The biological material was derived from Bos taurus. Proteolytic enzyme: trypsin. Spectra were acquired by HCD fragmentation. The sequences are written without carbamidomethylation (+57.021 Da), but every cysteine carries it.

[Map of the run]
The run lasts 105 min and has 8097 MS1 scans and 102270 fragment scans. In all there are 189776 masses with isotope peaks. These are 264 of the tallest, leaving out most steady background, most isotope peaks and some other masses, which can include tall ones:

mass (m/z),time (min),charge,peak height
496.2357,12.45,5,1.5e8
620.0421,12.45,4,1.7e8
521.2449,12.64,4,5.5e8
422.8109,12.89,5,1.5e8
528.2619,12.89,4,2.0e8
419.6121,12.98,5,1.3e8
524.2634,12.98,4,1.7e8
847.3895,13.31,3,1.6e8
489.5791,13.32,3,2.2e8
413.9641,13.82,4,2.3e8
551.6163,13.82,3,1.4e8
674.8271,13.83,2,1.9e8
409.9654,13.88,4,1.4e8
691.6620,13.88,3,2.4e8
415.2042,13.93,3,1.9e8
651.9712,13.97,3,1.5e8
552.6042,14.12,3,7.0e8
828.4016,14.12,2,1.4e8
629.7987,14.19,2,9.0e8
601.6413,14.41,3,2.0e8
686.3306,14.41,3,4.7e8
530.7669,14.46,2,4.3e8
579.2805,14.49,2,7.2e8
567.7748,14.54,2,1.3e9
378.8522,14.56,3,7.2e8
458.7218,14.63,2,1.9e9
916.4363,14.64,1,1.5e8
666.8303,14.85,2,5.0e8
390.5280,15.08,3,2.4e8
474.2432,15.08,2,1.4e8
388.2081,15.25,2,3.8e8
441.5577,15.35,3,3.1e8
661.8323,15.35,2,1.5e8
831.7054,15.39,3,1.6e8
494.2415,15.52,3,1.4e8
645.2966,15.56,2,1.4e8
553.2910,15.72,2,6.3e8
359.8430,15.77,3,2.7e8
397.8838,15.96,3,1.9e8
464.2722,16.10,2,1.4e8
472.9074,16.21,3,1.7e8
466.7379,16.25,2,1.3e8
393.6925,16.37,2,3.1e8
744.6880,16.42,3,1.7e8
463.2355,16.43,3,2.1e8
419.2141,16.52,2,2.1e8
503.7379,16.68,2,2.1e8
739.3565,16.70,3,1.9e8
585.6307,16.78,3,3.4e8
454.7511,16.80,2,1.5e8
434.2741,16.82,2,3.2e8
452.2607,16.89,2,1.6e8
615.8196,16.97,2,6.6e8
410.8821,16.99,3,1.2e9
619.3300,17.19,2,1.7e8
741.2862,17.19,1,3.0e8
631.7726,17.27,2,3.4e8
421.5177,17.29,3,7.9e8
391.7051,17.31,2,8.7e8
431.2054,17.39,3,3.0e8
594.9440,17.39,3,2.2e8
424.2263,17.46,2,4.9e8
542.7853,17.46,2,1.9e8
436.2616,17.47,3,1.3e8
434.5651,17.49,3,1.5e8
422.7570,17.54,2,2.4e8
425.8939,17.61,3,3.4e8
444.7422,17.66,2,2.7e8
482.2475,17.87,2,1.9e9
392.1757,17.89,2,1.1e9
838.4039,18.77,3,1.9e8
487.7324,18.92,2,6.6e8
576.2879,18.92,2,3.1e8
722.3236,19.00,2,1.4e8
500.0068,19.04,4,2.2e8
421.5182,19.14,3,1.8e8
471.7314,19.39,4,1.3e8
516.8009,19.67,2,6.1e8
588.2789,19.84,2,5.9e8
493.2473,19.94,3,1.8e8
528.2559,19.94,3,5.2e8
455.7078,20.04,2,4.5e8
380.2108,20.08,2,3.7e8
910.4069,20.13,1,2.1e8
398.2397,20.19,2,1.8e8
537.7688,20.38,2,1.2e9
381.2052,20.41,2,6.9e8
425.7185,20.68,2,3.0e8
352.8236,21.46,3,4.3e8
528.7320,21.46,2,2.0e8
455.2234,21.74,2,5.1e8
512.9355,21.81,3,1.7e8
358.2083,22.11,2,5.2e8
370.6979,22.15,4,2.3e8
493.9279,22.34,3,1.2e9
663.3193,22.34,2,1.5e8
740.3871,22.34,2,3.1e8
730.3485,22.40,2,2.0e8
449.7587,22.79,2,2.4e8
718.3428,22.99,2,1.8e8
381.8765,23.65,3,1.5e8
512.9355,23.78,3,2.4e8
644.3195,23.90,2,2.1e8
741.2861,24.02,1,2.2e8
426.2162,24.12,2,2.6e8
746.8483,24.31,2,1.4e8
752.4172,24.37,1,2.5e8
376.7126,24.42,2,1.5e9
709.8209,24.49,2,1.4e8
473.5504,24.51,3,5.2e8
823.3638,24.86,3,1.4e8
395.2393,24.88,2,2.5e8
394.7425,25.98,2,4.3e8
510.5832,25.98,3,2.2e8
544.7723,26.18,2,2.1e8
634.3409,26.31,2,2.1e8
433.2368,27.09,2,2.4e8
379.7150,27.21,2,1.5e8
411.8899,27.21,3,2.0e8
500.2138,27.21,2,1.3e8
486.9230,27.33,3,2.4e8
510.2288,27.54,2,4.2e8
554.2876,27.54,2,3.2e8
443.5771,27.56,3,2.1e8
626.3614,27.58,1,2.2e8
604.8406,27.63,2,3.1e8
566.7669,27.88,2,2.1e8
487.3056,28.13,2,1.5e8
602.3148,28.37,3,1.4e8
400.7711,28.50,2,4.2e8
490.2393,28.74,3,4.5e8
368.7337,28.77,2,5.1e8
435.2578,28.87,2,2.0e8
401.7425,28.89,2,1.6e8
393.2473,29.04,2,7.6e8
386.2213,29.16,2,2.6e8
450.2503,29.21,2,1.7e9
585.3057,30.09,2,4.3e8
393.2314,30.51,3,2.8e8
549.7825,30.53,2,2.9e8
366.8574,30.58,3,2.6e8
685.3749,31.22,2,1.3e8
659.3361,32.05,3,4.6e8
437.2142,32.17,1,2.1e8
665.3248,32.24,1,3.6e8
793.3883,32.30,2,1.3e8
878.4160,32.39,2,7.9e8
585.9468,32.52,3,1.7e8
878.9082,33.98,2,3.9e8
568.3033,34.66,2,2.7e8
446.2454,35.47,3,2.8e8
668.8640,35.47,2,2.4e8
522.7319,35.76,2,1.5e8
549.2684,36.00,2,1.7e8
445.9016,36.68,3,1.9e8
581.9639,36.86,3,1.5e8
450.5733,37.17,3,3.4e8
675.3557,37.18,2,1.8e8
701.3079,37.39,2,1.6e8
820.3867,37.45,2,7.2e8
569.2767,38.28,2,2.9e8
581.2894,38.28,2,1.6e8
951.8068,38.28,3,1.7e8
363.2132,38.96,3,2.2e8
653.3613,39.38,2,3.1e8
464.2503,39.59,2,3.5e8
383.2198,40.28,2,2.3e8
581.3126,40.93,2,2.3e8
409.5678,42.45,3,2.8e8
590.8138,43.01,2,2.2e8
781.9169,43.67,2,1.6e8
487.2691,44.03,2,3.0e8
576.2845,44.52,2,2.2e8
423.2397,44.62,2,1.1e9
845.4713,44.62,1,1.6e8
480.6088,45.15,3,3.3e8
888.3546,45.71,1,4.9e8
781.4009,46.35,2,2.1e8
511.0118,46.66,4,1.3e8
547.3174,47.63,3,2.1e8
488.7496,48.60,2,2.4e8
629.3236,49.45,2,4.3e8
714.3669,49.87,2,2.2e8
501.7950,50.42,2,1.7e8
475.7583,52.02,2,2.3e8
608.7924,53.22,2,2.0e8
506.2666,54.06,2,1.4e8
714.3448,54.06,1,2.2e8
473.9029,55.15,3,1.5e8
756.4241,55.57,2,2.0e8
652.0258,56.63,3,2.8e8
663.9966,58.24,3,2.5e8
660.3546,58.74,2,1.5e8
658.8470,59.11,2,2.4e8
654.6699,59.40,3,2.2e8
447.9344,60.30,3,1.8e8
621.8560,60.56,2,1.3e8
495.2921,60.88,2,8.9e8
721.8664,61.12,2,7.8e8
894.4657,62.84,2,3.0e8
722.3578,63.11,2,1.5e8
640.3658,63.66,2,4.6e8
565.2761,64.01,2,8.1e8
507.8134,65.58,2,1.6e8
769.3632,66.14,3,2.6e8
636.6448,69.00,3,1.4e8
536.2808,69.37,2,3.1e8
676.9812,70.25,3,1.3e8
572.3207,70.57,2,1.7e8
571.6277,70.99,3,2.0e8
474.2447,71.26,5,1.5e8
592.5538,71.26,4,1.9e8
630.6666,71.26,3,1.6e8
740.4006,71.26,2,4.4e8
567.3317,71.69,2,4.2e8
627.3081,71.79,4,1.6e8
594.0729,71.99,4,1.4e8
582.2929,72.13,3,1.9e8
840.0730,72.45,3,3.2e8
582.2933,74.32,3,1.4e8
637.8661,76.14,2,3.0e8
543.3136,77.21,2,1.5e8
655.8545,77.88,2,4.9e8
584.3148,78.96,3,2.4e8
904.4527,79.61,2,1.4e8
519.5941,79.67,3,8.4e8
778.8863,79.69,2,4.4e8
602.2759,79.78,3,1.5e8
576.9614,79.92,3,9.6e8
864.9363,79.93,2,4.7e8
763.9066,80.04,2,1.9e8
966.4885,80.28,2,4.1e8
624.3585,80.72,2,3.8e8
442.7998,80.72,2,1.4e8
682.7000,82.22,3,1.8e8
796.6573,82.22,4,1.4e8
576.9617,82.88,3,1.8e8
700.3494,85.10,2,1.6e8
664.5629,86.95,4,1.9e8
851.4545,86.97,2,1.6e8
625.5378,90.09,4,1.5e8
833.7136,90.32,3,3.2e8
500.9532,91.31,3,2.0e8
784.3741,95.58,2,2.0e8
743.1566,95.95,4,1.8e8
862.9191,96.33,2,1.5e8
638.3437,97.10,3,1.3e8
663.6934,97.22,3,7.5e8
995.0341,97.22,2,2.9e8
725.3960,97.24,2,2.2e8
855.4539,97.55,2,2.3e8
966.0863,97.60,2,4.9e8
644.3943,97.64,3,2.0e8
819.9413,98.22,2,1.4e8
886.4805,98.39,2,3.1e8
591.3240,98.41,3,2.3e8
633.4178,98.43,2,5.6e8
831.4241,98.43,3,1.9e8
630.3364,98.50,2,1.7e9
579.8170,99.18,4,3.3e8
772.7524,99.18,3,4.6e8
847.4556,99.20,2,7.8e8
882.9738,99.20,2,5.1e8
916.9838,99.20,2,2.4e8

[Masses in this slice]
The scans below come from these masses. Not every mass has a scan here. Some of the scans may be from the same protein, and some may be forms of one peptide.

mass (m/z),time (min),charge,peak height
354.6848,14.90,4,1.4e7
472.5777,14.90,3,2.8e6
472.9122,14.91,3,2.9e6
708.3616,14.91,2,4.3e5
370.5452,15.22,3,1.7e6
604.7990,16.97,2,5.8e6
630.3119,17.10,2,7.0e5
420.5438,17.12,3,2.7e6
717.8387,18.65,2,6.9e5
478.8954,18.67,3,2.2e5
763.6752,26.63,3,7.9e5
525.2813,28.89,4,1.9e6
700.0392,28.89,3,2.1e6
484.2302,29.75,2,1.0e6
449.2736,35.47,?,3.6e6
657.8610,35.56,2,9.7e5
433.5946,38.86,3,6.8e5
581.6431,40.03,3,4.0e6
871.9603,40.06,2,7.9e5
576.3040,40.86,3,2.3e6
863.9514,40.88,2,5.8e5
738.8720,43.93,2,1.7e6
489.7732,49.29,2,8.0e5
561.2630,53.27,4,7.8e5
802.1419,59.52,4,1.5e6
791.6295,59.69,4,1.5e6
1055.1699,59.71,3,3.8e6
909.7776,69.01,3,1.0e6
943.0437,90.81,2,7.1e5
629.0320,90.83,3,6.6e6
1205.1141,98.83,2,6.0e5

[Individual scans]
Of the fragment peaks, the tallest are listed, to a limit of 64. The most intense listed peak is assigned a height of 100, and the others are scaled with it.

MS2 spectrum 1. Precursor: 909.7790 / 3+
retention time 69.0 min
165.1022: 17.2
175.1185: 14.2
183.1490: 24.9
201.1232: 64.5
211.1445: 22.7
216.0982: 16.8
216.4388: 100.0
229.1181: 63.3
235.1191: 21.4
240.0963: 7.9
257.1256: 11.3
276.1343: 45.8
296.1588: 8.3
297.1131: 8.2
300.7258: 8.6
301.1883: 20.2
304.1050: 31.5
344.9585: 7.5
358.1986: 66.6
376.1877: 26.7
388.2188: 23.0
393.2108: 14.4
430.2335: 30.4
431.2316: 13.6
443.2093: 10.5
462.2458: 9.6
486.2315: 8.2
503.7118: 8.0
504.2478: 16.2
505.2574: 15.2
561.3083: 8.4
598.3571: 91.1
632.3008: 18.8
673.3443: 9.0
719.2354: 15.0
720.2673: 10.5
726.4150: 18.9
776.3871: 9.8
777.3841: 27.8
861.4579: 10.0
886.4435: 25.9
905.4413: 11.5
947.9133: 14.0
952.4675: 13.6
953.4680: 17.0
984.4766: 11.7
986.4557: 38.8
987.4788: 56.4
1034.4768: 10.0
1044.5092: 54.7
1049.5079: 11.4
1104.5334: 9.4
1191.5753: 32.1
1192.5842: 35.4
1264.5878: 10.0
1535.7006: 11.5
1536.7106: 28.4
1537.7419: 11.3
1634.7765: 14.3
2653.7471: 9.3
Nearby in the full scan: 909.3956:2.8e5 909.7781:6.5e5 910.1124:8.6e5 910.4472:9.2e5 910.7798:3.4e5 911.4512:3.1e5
Interpretation: DLFQQGAPHVVSQEFGTCQPLSGPK (very strong)
From: Dipeptidyl peptidase 2 (DPP7, A6QNX2)
Fragment matches: 301.1883 y3 +GPK, 388.2188 y4 +S, 598.3571 y6 +PL, 726.4150 y7 +Q, 886.4435 y8 +C, 987.4788 y9 +T, 1044.5092 y10 +G, 1191.5753 y11 +F, 1535.7006 y14 +SQE, 1634.7765 y15 +V, 984.4766 y18²⁺ +PHV, 229.1181 b2 +DL, 376.1877 b3 +F, 504.2478 b4 +Q, 632.3008 b5 +Q, 486.2315 b4-H2O, 201.1232 a2, 183.1490 internal-PL-CO, 211.1445 internal-PL, 216.0982 internal-SQ, 235.1191 internal-PH, 257.1256 internal-QQ, 276.1343 internal-FQ, 1192.5842 y11 M+1

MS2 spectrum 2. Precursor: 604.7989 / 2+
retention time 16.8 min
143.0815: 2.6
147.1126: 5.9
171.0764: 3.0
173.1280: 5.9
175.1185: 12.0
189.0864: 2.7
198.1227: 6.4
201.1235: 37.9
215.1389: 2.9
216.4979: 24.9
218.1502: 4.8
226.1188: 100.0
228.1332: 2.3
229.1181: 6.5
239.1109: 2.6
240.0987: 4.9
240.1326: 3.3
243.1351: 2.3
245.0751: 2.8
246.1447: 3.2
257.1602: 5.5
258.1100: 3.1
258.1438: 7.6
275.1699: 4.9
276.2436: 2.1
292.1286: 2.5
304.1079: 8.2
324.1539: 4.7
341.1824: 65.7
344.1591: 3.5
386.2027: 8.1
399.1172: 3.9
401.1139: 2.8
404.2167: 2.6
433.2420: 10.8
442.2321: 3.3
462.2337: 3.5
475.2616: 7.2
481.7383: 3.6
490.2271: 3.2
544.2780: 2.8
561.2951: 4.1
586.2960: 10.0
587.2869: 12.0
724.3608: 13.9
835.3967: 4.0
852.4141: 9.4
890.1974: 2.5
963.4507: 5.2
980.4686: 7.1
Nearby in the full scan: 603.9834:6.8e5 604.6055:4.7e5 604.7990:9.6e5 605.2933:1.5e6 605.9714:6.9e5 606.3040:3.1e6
Interpretation: DLQQYQSQAK (very strong)
From: Vesicle-trafficking protein SEC22b (SEC22B, F1MLE8)
Fragment matches: 147.1126 y1 +K, 218.1502 y2 +A, 433.2420 y4 +SQ, 561.2951 y5 +Q, 724.3608 y6 +Y, 852.4141 y7 +Q, 980.4686 y8 +Q, 229.1181 b2 +DL, 544.2780 y5-NH3, 835.3967 y7-NH3, 963.4507 y8-NH3, 481.7383 y8-H2O²⁺, 201.1235 a2

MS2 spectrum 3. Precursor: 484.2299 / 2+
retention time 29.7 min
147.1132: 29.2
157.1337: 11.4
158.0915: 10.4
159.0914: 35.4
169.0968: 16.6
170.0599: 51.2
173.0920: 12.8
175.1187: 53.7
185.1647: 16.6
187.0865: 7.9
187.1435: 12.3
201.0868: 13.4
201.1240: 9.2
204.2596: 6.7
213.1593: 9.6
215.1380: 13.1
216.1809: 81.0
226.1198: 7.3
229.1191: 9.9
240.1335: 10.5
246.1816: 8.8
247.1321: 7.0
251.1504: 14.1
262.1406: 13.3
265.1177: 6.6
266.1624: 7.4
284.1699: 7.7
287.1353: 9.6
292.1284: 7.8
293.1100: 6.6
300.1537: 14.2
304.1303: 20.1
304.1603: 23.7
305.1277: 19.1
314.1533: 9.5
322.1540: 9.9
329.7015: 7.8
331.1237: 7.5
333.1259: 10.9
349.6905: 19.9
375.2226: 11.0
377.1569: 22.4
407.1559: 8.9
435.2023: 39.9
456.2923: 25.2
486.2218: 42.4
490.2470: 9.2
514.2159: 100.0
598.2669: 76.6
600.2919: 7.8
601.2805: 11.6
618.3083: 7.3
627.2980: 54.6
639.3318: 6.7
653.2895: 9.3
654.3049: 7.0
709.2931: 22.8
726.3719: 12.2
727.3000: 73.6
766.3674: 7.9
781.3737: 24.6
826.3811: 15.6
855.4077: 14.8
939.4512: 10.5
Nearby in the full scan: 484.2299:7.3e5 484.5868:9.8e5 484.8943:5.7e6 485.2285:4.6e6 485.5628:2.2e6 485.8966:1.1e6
Interpretation: WYQDLDK (strong)
From: Prenylcysteine oxidase 1-like (PCYOX1L, Q0P5H1)
Fragment matches: 147.1132 y1 +K, 262.1406 y2 +D, 375.2226 y3 +L, 490.2470 y4 +D, 618.3083 y5 +Q, 781.3737 y6 +Y, 600.2919 y5-H2O, 601.2805 y5-NH3, 322.1540 a2, 159.0914 imm W

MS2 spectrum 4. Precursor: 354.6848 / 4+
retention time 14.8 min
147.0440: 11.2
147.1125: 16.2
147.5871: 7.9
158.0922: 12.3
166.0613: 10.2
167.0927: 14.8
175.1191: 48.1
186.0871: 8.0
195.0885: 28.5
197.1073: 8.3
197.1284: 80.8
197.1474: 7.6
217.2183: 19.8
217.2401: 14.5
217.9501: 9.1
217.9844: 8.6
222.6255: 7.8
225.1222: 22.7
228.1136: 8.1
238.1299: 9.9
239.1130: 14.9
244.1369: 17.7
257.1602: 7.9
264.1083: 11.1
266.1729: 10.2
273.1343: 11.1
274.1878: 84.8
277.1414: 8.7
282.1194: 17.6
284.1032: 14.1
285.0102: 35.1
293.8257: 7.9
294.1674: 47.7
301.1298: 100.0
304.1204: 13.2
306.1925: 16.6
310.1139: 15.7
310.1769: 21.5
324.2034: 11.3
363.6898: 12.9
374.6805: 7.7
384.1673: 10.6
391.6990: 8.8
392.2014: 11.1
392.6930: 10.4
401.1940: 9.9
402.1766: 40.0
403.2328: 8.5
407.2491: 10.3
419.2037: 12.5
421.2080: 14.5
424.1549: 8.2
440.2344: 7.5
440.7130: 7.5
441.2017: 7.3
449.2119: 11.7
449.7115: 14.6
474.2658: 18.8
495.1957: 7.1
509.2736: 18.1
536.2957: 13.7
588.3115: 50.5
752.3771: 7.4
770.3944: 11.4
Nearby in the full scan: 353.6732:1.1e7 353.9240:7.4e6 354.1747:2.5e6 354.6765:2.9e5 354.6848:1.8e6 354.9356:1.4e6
Interpretation: RHLEFSHAQYK (very strong)
From: N-acetylneuraminate-9-phosphate synthase (NANS, Q1RMX7)
Fragment matches: 147.1125 y1 +K, 310.1769 y2 +Y, 509.2736 y4 +AQ, 440.7130 y7²⁺ +FSH, 294.1674 b2 +RH, 147.5871 b2²⁺, 407.2491 b3 +L, 536.2957 b4 +E, 770.3944 b6 +FS, 421.2080 y3-NH3, 277.1414 b2-NH3, 752.3771 b6-H2O, 266.1729 a2

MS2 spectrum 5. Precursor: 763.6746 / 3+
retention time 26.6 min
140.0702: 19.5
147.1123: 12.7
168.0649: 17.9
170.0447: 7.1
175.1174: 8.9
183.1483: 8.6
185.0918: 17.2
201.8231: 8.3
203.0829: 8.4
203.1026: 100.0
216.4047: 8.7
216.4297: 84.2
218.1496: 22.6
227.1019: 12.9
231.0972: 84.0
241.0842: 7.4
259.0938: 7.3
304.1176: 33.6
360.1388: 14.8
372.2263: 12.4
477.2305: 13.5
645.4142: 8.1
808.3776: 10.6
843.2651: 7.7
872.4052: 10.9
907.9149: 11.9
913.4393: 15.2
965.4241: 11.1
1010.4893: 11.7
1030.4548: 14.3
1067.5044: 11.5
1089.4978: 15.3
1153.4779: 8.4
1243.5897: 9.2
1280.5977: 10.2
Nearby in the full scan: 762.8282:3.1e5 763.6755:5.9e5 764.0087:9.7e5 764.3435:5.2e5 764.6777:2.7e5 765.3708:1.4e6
Interpretation: TEEDAGALSGDHSQATELSGDAK (strong)
From: A-kinase anchoring protein 12 (AKAP12, A0A3Q1MSB2)
Fragment matches: 147.1123 y1 +K, 218.1496 y2 +A, 477.2305 y5 +SGD, 1243.5897 y12, 808.3776 y16²⁺, 872.4052 y18²⁺ +GA, 907.9149 y19²⁺ +A, 231.0972 b2 +TE, 360.1388 b3 +E, 1089.4978 y11-NH3, 203.1026 a2, 259.0938 internal-EE

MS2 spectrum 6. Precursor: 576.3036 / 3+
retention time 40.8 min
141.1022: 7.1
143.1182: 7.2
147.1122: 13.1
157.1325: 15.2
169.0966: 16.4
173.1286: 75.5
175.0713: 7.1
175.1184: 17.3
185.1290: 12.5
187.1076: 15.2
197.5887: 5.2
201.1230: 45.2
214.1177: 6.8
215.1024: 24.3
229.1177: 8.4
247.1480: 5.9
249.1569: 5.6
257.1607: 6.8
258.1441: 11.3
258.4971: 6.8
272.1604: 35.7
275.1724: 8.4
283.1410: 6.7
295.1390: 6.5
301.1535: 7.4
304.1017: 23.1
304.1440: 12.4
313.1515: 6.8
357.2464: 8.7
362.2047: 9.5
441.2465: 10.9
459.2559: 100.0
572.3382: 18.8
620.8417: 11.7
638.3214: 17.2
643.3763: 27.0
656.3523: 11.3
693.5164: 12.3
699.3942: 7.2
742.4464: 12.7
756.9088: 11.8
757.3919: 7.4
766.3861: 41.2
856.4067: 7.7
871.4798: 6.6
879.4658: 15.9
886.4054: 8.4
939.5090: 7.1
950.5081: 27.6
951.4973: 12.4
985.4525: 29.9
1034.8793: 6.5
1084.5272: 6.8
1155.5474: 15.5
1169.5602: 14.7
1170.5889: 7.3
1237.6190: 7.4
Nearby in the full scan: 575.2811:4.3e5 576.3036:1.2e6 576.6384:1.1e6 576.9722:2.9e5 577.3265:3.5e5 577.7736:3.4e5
Interpretation: VDDQRLEEVALPSQK (very strong)
From: A-kinase anchoring protein 12 (AKAP12, A0A3Q1MSB2)
Fragment matches: 147.1122 y1 +K, 275.1724 y2 +Q, 362.2047 y3 +S, 459.2559 y4 +P, 572.3382 y5 +L, 643.3763 y6 +A, 742.4464 y7 +V, 871.4798 y8 +E, 699.3942 y12²⁺, 756.9088 y13²⁺ +D, 215.1024 b2 +VD, 856.4067 b7, 985.4525 b8 +E, 1084.5272 b9 +V, 1155.5474 b10 +A, 257.1607 y2-H2O, 258.1441 y2-NH3, 441.2465 y4-H2O, 187.1076 a2, 295.1390 internal-PSQ-H2O, 313.1515 internal-PSQ

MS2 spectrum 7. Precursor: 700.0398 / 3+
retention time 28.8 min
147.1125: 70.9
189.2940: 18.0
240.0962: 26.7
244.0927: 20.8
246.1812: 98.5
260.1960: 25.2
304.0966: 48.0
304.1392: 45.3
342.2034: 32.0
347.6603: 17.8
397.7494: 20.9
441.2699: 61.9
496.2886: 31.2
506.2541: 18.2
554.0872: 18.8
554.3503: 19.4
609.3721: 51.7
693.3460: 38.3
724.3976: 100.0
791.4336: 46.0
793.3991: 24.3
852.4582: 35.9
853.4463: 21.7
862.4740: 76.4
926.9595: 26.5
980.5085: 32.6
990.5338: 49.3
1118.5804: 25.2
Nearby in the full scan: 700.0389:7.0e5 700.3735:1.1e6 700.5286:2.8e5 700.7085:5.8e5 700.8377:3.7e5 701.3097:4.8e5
Interpretation: RPLEIDQQQQAYRPEVK (very strong)
From: Heterogeneous nuclear ribonucleoprotein U like 1 (HNRNPUL1, F6Q807)
Fragment matches: 147.1125 y1 +K, 246.1812 y2 +V, 791.4336 y6, 862.4740 y7 +A, 990.5338 y8 +Q, 1118.5804 y9 +Q, 496.2886 b4, 609.3721 b5 +I, 724.3976 b6 +D, 852.4582 b7 +Q, 980.5085 b8 +Q, 926.9595 b15²⁺, 793.3991 y13-NH3²⁺, 853.4463 b14-H2O²⁺, 244.0927 internal-DQ

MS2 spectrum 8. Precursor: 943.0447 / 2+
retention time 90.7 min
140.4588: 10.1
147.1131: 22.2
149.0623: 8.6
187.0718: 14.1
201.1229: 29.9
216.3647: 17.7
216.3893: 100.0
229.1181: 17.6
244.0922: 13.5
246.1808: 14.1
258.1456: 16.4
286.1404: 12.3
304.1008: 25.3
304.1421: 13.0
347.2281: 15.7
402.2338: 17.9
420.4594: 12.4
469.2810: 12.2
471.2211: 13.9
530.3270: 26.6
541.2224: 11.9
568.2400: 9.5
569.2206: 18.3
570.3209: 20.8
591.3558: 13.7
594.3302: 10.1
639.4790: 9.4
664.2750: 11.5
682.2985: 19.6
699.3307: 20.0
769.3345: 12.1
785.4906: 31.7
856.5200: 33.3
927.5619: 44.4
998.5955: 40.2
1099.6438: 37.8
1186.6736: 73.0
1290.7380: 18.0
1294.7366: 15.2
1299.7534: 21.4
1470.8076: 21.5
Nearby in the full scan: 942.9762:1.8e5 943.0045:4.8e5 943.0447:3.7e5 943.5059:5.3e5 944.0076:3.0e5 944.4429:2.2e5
Interpretation: VRIPEGSILTLDMLTVK (strong)
From: N-acetylneuraminate-9-phosphate synthase (NANS, Q1RMX7)
Fragment matches: 147.1131 y1 +K, 246.1808 y2 +V, 347.2281 y3 +T, 591.3558 y5 +ML, 1290.7380 y12, 1294.7366 b12
Further peaks fit a co-eluting peptide: DIGEGNLSTAAAAALAAAAVK (2+), giving 229.1181 b2, 286.1404 b3, 530.3270 y6, 699.3307 b7, 785.4906 y9, 856.5200 y10, 927.5619 y11, 998.5955 y12, 1099.6438 y13, 1186.6736 y14

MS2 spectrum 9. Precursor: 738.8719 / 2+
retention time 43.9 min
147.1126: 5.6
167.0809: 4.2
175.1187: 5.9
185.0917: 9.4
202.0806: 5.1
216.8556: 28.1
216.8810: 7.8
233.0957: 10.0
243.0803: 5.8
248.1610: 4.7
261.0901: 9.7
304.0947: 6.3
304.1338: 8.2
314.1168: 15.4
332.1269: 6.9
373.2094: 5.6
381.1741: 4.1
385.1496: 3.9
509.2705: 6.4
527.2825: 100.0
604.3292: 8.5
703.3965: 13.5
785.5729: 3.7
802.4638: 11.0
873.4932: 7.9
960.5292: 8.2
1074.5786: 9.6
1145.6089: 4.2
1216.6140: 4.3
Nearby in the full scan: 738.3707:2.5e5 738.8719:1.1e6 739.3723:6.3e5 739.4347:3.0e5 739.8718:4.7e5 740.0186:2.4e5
Interpretation: EMAANSAVVQDITK (very strong)
From: A-kinase anchoring protein 12 (AKAP12, A0A3Q1MSB2)
Fragment matches: 147.1126 y1 +K, 248.1610 y2 +T, 604.3292 y5 +QDI, 703.3965 y6 +V, 802.4638 y7 +V, 960.5292 y9 +SA, 1074.5786 y10 +N, 1145.6089 y11 +A, 261.0901 b2 +EM, 332.1269 b3 +A, 243.0803 b2-H2O, 314.1168 b3-H2O, 385.1496 b4-H2O, 233.0957 a2, 304.1338 a3, 202.0806 internal-NS

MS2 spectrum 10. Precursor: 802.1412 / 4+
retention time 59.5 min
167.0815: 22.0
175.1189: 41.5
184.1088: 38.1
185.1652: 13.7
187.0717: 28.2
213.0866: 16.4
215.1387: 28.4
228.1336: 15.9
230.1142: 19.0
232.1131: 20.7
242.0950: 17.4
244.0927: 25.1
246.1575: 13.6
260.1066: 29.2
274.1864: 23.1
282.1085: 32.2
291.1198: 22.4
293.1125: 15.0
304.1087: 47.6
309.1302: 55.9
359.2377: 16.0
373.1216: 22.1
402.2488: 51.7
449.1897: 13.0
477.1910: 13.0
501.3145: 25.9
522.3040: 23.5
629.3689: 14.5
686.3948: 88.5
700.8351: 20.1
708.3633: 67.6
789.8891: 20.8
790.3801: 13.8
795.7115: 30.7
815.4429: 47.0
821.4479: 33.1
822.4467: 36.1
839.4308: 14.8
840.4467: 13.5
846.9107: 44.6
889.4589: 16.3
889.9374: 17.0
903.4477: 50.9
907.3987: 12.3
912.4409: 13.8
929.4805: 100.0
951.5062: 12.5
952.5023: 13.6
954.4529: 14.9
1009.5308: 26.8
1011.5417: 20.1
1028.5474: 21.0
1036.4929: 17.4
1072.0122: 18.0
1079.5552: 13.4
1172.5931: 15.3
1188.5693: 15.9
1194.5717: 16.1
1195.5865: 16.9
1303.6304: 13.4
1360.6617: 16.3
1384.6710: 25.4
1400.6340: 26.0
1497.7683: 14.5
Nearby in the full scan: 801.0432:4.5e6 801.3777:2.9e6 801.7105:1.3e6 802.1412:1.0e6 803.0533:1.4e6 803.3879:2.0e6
Interpretation: NGHPVAENFRVEEVNLPDCVNEGQVQVR (very strong)
From: Prostaglandin reductase 2 (PTGR2, Q32L99)
Fragment matches: 175.1189 y1 +R, 274.1864 y2 +V, 402.2488 y3 +Q, 501.3145 y4 +V, 629.3689 y5 +Q, 686.3948 y6 +G, 815.4429 y7 +E, 929.4805 y8 +N, 1028.5474 y9 +V, 1188.5693 y10 +C, 700.8351 y12²⁺ +PD, 309.1302 b3 +NGH, 789.8891 b14²⁺, 846.9107 b15²⁺ +N, 903.4477 b16²⁺ +L, 912.4409 y8-NH3, 291.1198 b3-H2O, 187.0717 internal-EG, 213.0866 internal-PD, 228.1336 internal-NL, 244.0927 internal-EN
Further peaks fit a co-eluting peptide: QMAYENLNDKDQELGEYLAR (3+), giving 246.1575 y2, 260.1066 b2, 359.2377 y3, 522.3040 y4, 708.3633 y6, 821.4479 y7

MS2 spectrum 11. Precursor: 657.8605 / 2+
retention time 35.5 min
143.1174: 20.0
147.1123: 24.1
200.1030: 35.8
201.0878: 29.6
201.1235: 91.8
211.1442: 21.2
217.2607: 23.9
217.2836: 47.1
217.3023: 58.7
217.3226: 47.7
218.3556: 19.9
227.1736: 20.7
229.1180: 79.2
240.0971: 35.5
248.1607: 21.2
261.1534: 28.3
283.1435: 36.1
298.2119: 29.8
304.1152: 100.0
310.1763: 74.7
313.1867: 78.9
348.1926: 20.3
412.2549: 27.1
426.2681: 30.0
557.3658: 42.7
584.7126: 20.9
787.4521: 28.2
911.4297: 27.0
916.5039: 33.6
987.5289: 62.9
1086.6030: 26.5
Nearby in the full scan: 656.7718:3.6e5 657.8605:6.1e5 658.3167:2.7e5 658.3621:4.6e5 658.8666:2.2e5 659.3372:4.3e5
Interpretation: EVVAEETPIVTK (very strong)
From: A-kinase anchoring protein 12 (AKAP12, A0A3Q1MSB2)
Fragment matches: 147.1123 y1 +K, 248.1607 y2 +T, 557.3658 y5 +PIV, 787.4521 y7 +ET, 916.5039 y8 +E, 987.5289 y9 +A, 1086.6030 y10 +V, 229.1180 b2 +EV, 310.1763 b3-H2O, 201.1235 a2

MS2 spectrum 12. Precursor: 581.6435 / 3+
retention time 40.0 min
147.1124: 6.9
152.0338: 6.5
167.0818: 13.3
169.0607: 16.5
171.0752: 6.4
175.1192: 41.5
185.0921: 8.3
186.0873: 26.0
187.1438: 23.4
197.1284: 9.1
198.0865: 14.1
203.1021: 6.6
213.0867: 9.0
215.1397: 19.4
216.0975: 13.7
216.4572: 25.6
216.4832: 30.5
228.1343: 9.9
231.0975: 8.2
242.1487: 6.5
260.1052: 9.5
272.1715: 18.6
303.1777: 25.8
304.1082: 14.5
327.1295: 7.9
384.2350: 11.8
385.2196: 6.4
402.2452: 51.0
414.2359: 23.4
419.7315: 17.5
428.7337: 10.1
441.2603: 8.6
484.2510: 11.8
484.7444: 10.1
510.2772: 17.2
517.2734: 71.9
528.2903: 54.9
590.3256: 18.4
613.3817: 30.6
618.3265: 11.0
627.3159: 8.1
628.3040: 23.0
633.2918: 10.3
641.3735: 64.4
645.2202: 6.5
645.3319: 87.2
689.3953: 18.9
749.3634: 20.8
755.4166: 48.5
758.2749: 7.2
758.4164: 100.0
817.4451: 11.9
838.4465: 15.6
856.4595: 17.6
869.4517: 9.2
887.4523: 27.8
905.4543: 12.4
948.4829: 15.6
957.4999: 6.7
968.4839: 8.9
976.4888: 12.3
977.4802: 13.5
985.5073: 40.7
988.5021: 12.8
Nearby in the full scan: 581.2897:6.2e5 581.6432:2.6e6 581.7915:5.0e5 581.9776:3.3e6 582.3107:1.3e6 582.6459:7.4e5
Interpretation: RNLGSINTELQDVQR (very strong)
From: Vesicle-trafficking protein SEC22b (SEC22B, F1MLE8)
Fragment matches: 175.1192 y1 +R, 303.1777 y2 +Q, 402.2452 y3 +V, 517.2734 y4 +D, 645.3319 y5 +Q, 758.4164 y6 +L, 887.4523 y7 +E, 988.5021 y8 +T, 384.2350 b3 +RNL, 441.2603 b4 +G, 528.2903 b5 +S, 641.3735 b6 +I, 755.4166 b7 +N, 856.4595 b8 +T, 428.7337 b8²⁺, 985.5073 b9 +E, 385.2196 y3-NH3, 627.3159 y5-H2O, 628.3040 y5-NH3, 869.4517 y7-H2O, 510.2772 b5-H2O, 838.4465 b8-H2O, 419.7315 b8-H2O²⁺, 968.4839 b9-NH3, 484.2510 b9-H2O²⁺, 484.7444 b9-NH3²⁺, 613.3817 a6, 198.0865 internal-NT-H2O, 203.1021 internal-TE-CO, 213.0867 internal-TE-H2O, 216.0975 internal-NT, 228.1343 internal-NL, 231.0975 internal-TE, 242.1487 internal-LQ

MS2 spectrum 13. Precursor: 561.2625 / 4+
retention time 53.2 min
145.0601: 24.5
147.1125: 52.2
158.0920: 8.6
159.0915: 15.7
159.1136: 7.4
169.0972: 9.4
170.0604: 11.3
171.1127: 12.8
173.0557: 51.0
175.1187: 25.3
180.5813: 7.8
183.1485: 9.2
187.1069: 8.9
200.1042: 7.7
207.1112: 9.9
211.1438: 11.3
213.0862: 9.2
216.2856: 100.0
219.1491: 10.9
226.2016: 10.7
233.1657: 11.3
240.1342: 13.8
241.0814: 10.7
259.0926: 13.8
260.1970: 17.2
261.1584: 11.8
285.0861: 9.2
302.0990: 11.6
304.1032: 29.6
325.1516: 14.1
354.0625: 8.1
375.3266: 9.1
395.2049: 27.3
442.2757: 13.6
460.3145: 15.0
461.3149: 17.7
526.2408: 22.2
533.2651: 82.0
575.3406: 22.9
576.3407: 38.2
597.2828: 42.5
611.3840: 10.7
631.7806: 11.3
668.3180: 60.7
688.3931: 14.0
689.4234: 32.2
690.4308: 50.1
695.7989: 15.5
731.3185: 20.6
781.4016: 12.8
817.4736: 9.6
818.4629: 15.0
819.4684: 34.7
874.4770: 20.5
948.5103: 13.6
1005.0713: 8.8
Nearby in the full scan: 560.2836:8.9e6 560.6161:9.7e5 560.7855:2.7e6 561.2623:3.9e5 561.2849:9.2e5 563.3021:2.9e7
Interpretation: DGSGSVEHHELNQAIAAMGYR (strong)
From: Grancalcin (GCA, F1N7I6)
Fragment matches: 175.1187 y1 +R, 395.2049 y3 +GY, 526.2408 y4 +M, 597.2828 y5 +A, 668.3180 y6 +A, 781.4016 y7 +I, 173.0557 b2 +DG, 631.7806 b12²⁺, 695.7989 b13²⁺ +Q, 731.3185 b14²⁺ +A, 158.0920 y1-NH3, 145.0601 a2

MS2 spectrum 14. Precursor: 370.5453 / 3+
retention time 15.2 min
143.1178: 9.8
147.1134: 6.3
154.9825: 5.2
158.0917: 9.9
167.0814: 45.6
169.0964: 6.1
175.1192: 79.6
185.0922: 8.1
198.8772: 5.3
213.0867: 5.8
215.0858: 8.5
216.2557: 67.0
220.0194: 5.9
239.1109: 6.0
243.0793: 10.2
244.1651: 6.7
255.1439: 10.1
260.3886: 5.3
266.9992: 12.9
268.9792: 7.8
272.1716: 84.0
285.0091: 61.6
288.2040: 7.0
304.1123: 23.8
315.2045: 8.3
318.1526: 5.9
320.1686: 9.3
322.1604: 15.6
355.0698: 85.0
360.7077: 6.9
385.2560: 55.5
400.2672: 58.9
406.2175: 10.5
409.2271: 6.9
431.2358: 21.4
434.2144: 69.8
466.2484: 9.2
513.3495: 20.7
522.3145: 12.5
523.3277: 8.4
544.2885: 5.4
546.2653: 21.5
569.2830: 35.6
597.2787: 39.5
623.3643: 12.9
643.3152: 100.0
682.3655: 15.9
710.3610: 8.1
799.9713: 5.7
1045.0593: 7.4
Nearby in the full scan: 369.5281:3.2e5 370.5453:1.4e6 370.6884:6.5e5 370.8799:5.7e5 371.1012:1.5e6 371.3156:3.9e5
Interpretation: RYNYLKPR (very strong)
From: ATP synthase F(0) complex subunit e, mitochondrial (ATP5ME, Q00361)
Fragment matches: 175.1192 y1 +R, 272.1716 y2 +P, 400.2672 y3 +K, 513.3495 y4 +L, 320.1686 b2 +RY, 434.2144 b3 +N, 597.2787 b4 +Y, 710.3610 b5 +L, 158.0917 y1-NH3, 255.1439 y2-NH3, 406.2175 a3, 569.2830 a4, 682.3655 a5

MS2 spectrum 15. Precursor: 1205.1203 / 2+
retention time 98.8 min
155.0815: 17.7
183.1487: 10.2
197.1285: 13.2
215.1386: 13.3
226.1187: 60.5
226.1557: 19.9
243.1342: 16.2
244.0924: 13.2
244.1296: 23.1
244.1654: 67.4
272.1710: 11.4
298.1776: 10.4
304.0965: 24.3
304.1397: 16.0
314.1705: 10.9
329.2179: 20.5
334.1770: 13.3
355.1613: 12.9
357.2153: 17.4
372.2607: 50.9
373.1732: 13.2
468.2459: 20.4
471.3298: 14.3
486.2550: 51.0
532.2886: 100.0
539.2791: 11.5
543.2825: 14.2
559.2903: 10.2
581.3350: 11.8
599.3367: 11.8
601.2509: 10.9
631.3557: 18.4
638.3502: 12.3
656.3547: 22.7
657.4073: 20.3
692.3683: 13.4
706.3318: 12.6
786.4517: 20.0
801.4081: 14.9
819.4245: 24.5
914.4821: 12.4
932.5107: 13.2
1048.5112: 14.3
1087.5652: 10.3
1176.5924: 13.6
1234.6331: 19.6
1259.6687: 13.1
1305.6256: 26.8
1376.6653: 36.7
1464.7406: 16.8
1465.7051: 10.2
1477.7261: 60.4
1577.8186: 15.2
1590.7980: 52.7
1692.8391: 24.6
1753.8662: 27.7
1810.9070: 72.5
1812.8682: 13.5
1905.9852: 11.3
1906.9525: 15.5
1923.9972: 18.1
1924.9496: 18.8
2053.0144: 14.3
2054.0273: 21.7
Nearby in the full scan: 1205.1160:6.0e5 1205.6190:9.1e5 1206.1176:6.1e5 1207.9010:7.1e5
Interpretation: ATAIELGYLTAEQFDEWVKPK (very strong)
From: Fumarate hydratase, mitochondrial (FH, Q148D3)
Fragment matches: 244.1654 y2 +PK, 372.2607 y3 +K, 471.3298 y4 +V, 657.4073 y5 +W, 786.4517 y6 +E, 1176.5924 y9 +QFD, 1305.6256 y10 +E, 1376.6653 y11 +A, 1477.7261 y12 +T, 1590.7980 y13 +L, 1753.8662 y14 +Y, 1810.9070 y15 +G, 1923.9972 y16 +L, 2053.0144 y17 +E, 244.1296 b3 +ATA, 357.2153 b4 +I, 486.2550 b5 +E, 599.3367 b6 +L, 656.3547 b7 +G, 819.4245 b8 +Y, 932.5107 b9 +L, 226.1557 y2-H2O, 1905.9852 y16-H2O, 1906.9525 y16-NH3, 155.0815 b2-H2O, 226.1187 b3-H2O, 468.2459 b5-H2O, 581.3350 b6-H2O, 638.3502 b7-H2O, 801.4081 b8-H2O, 914.4821 b9-H2O, 329.2179 a4, 197.1285 internal-LT-H2O, 215.1386 internal-LT, 243.1342 internal-IE, 314.1705 internal-AIE, 334.1770 internal-LGY, 2054.0273 y17 M+1

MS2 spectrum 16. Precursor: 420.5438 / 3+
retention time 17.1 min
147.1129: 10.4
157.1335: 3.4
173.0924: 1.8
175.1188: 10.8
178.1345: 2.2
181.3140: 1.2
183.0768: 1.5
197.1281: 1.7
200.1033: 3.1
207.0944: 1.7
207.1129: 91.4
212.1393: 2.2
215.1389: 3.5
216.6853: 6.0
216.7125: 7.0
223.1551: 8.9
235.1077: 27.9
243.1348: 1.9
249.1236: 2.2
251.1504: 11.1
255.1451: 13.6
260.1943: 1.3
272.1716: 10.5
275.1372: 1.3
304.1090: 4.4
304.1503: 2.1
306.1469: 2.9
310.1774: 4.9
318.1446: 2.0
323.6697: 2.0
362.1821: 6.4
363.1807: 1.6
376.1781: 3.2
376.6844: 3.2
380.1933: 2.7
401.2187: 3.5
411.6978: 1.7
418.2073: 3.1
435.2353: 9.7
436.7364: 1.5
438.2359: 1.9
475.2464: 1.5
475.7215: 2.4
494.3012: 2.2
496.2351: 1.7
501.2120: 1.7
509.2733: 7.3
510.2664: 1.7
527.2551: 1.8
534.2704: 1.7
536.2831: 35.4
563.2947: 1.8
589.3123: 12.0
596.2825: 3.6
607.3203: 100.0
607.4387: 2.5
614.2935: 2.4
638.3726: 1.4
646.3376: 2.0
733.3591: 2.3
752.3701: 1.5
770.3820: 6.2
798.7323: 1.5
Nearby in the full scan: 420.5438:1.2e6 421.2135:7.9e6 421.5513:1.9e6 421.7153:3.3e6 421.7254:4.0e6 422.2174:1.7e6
Compared with scan 4, the neutral mass is about 156.10 Da lighter. The peaks in common include scan 4's y1, y2 and y4. Shifted by that mass: scan 4's b3 to 251.1504 (b2 here), b4 to 380.1933 (b3 here), b6 to 614.2935 (b5 here).
Interpretation: HLEFSHAQYK (very strong)
From: N-acetylneuraminate-9-phosphate synthase (NANS, Q1RMX7)
Fragment matches: 147.1129 y1 +K, 310.1774 y2 +Y, 438.2359 y3 +Q, 509.2733 y4 +A, 646.3376 y5 +H, 323.6697 y5²⁺, 733.3591 y6 +S, 251.1504 b2 +HL, 380.1933 b3 +E, 527.2551 b4 +F, 614.2935 b5 +S, 376.1781 b6²⁺ +H, 411.6978 b7²⁺ +A, 475.7215 b8²⁺ +Q, 496.2351 y8-H2O²⁺, 362.1821 b3-H2O, 596.2825 b5-H2O, 223.1551 a2

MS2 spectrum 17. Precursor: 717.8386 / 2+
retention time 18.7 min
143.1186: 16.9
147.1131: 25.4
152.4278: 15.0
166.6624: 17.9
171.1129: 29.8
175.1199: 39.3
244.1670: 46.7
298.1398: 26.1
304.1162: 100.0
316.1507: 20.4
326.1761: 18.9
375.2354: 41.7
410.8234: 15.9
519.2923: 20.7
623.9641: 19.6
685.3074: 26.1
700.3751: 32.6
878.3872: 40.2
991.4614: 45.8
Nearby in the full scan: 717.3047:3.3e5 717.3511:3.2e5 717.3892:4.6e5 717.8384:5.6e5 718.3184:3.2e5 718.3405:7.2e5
Interpretation: DSIQLDEDSERK (strong)
From: Cullin associated and neddylation dissociated 2 (putative) (CAND2, E1BNE2)
Fragment matches: 147.1131 y1 +K, 519.2923 y4 +SER, 878.3872 y7 +DED, 316.1507 b3 +DSI, 298.1398 b3-H2O

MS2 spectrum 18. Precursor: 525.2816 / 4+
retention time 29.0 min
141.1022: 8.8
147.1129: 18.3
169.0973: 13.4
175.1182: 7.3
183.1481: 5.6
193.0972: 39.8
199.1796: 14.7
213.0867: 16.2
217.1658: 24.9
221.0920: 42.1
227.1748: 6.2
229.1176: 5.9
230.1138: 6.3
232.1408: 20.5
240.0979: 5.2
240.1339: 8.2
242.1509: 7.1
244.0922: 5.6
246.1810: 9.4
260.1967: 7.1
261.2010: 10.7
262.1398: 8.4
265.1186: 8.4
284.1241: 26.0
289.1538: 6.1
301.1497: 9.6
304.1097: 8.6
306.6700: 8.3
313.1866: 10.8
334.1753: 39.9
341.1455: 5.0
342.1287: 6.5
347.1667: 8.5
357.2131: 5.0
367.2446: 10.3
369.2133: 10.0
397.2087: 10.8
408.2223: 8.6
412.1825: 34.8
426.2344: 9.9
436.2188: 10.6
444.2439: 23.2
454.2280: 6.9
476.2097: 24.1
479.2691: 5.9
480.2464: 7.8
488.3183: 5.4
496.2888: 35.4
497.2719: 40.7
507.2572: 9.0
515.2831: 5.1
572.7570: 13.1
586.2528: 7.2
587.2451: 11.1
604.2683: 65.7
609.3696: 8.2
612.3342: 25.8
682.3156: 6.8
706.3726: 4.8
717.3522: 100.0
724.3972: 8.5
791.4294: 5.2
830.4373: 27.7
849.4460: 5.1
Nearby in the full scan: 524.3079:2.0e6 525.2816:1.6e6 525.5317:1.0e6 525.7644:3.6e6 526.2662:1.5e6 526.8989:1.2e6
The same neutral mass as scan 7, at another charge and at about the same time. Shared peaks include that scan's b4, b5, b6, y1, y2 and y6.
Interpretation: RPLEIDQQQQAYRPEVK (strong)
From: Heterogeneous nuclear ribonucleoprotein U like 1 (HNRNPUL1, F6Q807)
Fragment matches: 147.1129 y1 +K, 246.1810 y2 +V, 791.4294 y6, 367.2446 b3 +RPL, 496.2888 b4 +E, 609.3696 b5 +I, 724.3972 b6 +D, 357.2131 y3-H2O, 175.1182 b3-H2O²⁺, 240.1339 b4-NH3²⁺

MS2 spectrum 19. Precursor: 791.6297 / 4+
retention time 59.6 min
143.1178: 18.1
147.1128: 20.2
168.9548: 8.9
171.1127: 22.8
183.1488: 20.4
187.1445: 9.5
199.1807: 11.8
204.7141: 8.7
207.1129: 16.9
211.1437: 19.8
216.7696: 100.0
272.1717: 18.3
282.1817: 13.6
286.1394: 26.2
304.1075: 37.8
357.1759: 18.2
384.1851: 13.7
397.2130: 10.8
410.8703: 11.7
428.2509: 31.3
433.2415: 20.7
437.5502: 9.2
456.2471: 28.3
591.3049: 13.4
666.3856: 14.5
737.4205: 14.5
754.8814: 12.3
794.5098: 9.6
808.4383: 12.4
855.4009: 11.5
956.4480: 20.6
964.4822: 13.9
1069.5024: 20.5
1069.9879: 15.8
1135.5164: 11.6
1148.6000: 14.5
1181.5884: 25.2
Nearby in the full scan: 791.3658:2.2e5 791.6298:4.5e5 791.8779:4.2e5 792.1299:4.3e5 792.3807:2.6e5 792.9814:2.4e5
Interpretation: VADGLPLAASMQEDEQSGRDLQQYQSQAK (strong)
From: Vesicle-trafficking protein SEC22b (SEC22B, F1MLE8)
Fragment matches: 147.1128 y1 +K, 433.2415 y4 +SQA, 754.8814 y13²⁺, 1069.5024 y18²⁺, 171.1127 b2 +VA, 286.1394 b3 +D, 456.2471 b5 +GL, 666.3856 b7 +PL, 737.4205 b8 +A, 143.1178 a2, 428.2509 a5, 282.1817 internal-PLA, 357.1759 internal-DLQ

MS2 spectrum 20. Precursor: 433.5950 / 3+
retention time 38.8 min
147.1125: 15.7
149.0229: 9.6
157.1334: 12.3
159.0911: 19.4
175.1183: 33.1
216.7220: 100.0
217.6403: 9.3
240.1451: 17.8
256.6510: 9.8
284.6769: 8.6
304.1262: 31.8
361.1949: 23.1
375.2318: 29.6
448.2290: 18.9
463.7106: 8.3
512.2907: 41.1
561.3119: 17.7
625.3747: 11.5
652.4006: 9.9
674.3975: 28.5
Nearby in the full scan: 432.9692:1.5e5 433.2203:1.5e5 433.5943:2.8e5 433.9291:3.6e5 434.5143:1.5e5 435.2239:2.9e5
Interpretation: RQYLLLHSLR (very strong)
From: Cullin associated and neddylation dissociated 2 (putative) (CAND2, E1BNE2)
Fragment matches: 175.1183 y1 +R, 375.2318 y3 +SL, 512.2907 y4 +H, 256.6510 y4²⁺, 625.3747 y5 +L, 448.2290 b3 +RQY, 561.3119 b4 +L, 674.3975 b5 +L

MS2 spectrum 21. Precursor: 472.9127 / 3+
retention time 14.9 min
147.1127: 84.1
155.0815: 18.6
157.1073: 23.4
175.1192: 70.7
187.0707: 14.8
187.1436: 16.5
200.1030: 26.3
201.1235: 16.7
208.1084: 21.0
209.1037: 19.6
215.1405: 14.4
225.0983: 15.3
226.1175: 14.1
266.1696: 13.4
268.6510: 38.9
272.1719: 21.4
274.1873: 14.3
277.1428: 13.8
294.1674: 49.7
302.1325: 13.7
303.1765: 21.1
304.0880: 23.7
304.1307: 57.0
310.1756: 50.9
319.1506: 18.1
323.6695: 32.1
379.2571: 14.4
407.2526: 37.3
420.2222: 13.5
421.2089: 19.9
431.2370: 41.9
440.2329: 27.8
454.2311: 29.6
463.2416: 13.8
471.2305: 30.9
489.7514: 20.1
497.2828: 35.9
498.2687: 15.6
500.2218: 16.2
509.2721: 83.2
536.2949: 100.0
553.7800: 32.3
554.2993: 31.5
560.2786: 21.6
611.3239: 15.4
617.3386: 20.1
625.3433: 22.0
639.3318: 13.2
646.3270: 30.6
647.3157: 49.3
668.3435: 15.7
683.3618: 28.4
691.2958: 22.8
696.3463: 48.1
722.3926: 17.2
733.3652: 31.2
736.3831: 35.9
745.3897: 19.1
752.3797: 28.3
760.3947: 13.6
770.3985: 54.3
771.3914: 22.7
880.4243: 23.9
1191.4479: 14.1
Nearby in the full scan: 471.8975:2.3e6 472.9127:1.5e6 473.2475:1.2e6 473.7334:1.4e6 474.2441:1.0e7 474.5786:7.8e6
Interpretation: RHLEFSHAQYK as its M+1 isotope (very strong)
From: N-acetylneuraminate-9-phosphate synthase (NANS, Q1RMX7)
Fragment matches: 147.1127 y1 +K, 310.1756 y2 +Y, 509.2721 y4 +AQ, 646.3270 y5 +H, 323.6695 y5²⁺, 733.3652 y6 +S, 880.4243 y7 +F, 294.1674 b2 +RH, 407.2526 b3 +L, 536.2949 b4 +E, 268.6510 b4²⁺, 683.3618 b5 +F, 770.3985 b6 +S, 454.2311 b7²⁺ +H, 489.7514 b8²⁺ +A, 553.7800 b9²⁺ +Q, 420.2222 y3-H2O, 421.2089 y3-NH3, 277.1428 b2-NH3, 752.3797 b6-H2O, 266.1696 a2, 379.2571 a3, 200.1030 internal-AQ, 209.1037 internal-HA, 225.0983 internal-SH

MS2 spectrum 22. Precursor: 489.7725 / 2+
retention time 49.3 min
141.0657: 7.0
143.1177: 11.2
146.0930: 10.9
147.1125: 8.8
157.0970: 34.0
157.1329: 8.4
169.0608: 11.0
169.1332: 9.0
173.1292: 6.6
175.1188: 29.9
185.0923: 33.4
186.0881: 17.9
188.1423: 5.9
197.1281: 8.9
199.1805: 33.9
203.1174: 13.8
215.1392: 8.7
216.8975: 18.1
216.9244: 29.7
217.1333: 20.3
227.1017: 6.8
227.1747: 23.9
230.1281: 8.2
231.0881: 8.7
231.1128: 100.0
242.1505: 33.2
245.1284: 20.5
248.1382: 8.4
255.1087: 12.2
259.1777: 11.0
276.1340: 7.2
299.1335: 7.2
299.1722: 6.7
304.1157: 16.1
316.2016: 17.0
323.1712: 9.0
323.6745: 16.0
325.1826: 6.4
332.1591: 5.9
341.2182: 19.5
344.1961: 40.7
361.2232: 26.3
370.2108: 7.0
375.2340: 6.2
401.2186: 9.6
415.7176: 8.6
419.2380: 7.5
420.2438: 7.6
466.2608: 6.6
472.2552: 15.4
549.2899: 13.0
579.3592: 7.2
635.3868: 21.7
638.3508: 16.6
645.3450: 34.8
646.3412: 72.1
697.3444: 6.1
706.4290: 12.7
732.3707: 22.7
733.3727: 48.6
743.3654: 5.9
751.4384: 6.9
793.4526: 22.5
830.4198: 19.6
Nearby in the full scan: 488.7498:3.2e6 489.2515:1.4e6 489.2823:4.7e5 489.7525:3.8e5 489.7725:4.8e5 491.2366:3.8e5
Interpretation: ANSAFLSLR (strong)
From: Tissue factor (F3, P30931)
Fragment matches: 175.1188 y1 +R, 375.2340 y3 +SL, 635.3868 y5 +FL, 706.4290 y6 +A, 793.4526 y7 +S, 186.0881 b2 +AN, 169.0608 b2-NH3, 255.1087 b3-H2O, 245.1284 a3

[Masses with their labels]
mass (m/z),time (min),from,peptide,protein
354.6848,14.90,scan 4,RHLEFSHAQYK,NANS
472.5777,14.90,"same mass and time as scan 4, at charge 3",RHLEFSHAQYK,NANS
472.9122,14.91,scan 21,RHLEFSHAQYK as its M+1 isotope,NANS
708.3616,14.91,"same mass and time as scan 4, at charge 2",RHLEFSHAQYK,NANS
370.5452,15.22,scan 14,RYNYLKPR,ATP5ME
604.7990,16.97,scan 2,DLQQYQSQAK,SEC22B
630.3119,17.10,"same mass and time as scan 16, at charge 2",HLEFSHAQYK,NANS
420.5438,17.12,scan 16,HLEFSHAQYK,NANS
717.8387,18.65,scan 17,DSIQLDEDSERK,CAND2
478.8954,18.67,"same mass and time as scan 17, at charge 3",DSIQLDEDSERK,CAND2
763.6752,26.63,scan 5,TEEDAGALSGDHSQATELSGDAK,AKAP12
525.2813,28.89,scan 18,RPLEIDQQQQAYRPEVK,HNRNPUL1
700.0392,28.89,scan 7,RPLEIDQQQQAYRPEVK,HNRNPUL1
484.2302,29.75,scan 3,WYQDLDK,PCYOX1L
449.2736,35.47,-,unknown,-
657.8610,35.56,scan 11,EVVAEETPIVTK,AKAP12
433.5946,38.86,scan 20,RQYLLLHSLR,CAND2
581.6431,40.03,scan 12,RNLGSINTELQDVQR,SEC22B
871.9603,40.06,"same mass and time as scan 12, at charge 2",RNLGSINTELQDVQR,SEC22B
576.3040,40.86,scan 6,VDDQRLEEVALPSQK,AKAP12
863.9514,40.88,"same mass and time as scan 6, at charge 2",VDDQRLEEVALPSQK,AKAP12
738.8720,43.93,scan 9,EMAANSAVVQDITK,AKAP12
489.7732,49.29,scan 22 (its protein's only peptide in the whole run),ANSAFLSLR,F3 (rests on one peptide)
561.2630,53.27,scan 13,DGSGSVEHHELNQAIAAMGYR,GCA
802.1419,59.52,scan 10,NGHPVAENFRVEEVNLPDCVNEGQVQVR,PTGR2
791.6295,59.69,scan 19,VADGLPLAASMQEDEQSGRDLQQYQSQAK,SEC22B
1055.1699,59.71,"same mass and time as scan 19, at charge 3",VADGLPLAASMQEDEQSGRDLQQYQSQAK,SEC22B
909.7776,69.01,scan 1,DLFQQGAPHVVSQEFGTCQPLSGPK,DPP7
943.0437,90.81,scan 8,VRIPEGSILTLDMLTVK,NANS
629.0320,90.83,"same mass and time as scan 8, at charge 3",VRIPEGSILTLDMLTVK,NANS
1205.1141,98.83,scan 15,ATAIELGYLTAEQFDEWVKPK,"Fumarate hydratase, mitochondrial (Q148D3)"

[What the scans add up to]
- Scans 2, 12 and 19: 3 peptides of Vesicle-trafficking protein SEC22b (SEC22B, F1MLE8). These scans cover residues 10-38 and 133-147 of its 251 residues.
- Scans 4, 8, 16 and 21: 3 peptides of N-acetylneuraminate-9-phosphate synthase (NANS, Q1RMX7). These scans cover residues 86-96 and 299-315 of its 359 residues.
- Scans 5, 6, 9 and 11: 4 peptides of A-kinase anchoring protein 12 (AKAP12, A0A3Q1MSB2). These scans cover residues 109-122, 438-460, 916-927 and 1615-1629 of its 1740 residues.
- Scans 17 and 20: 2 peptides of Cullin associated and neddylation dissociated 2 (putative) (CAND2, E1BNE2). These scans cover residues 37-48 and 910-919 of its 1236 residues.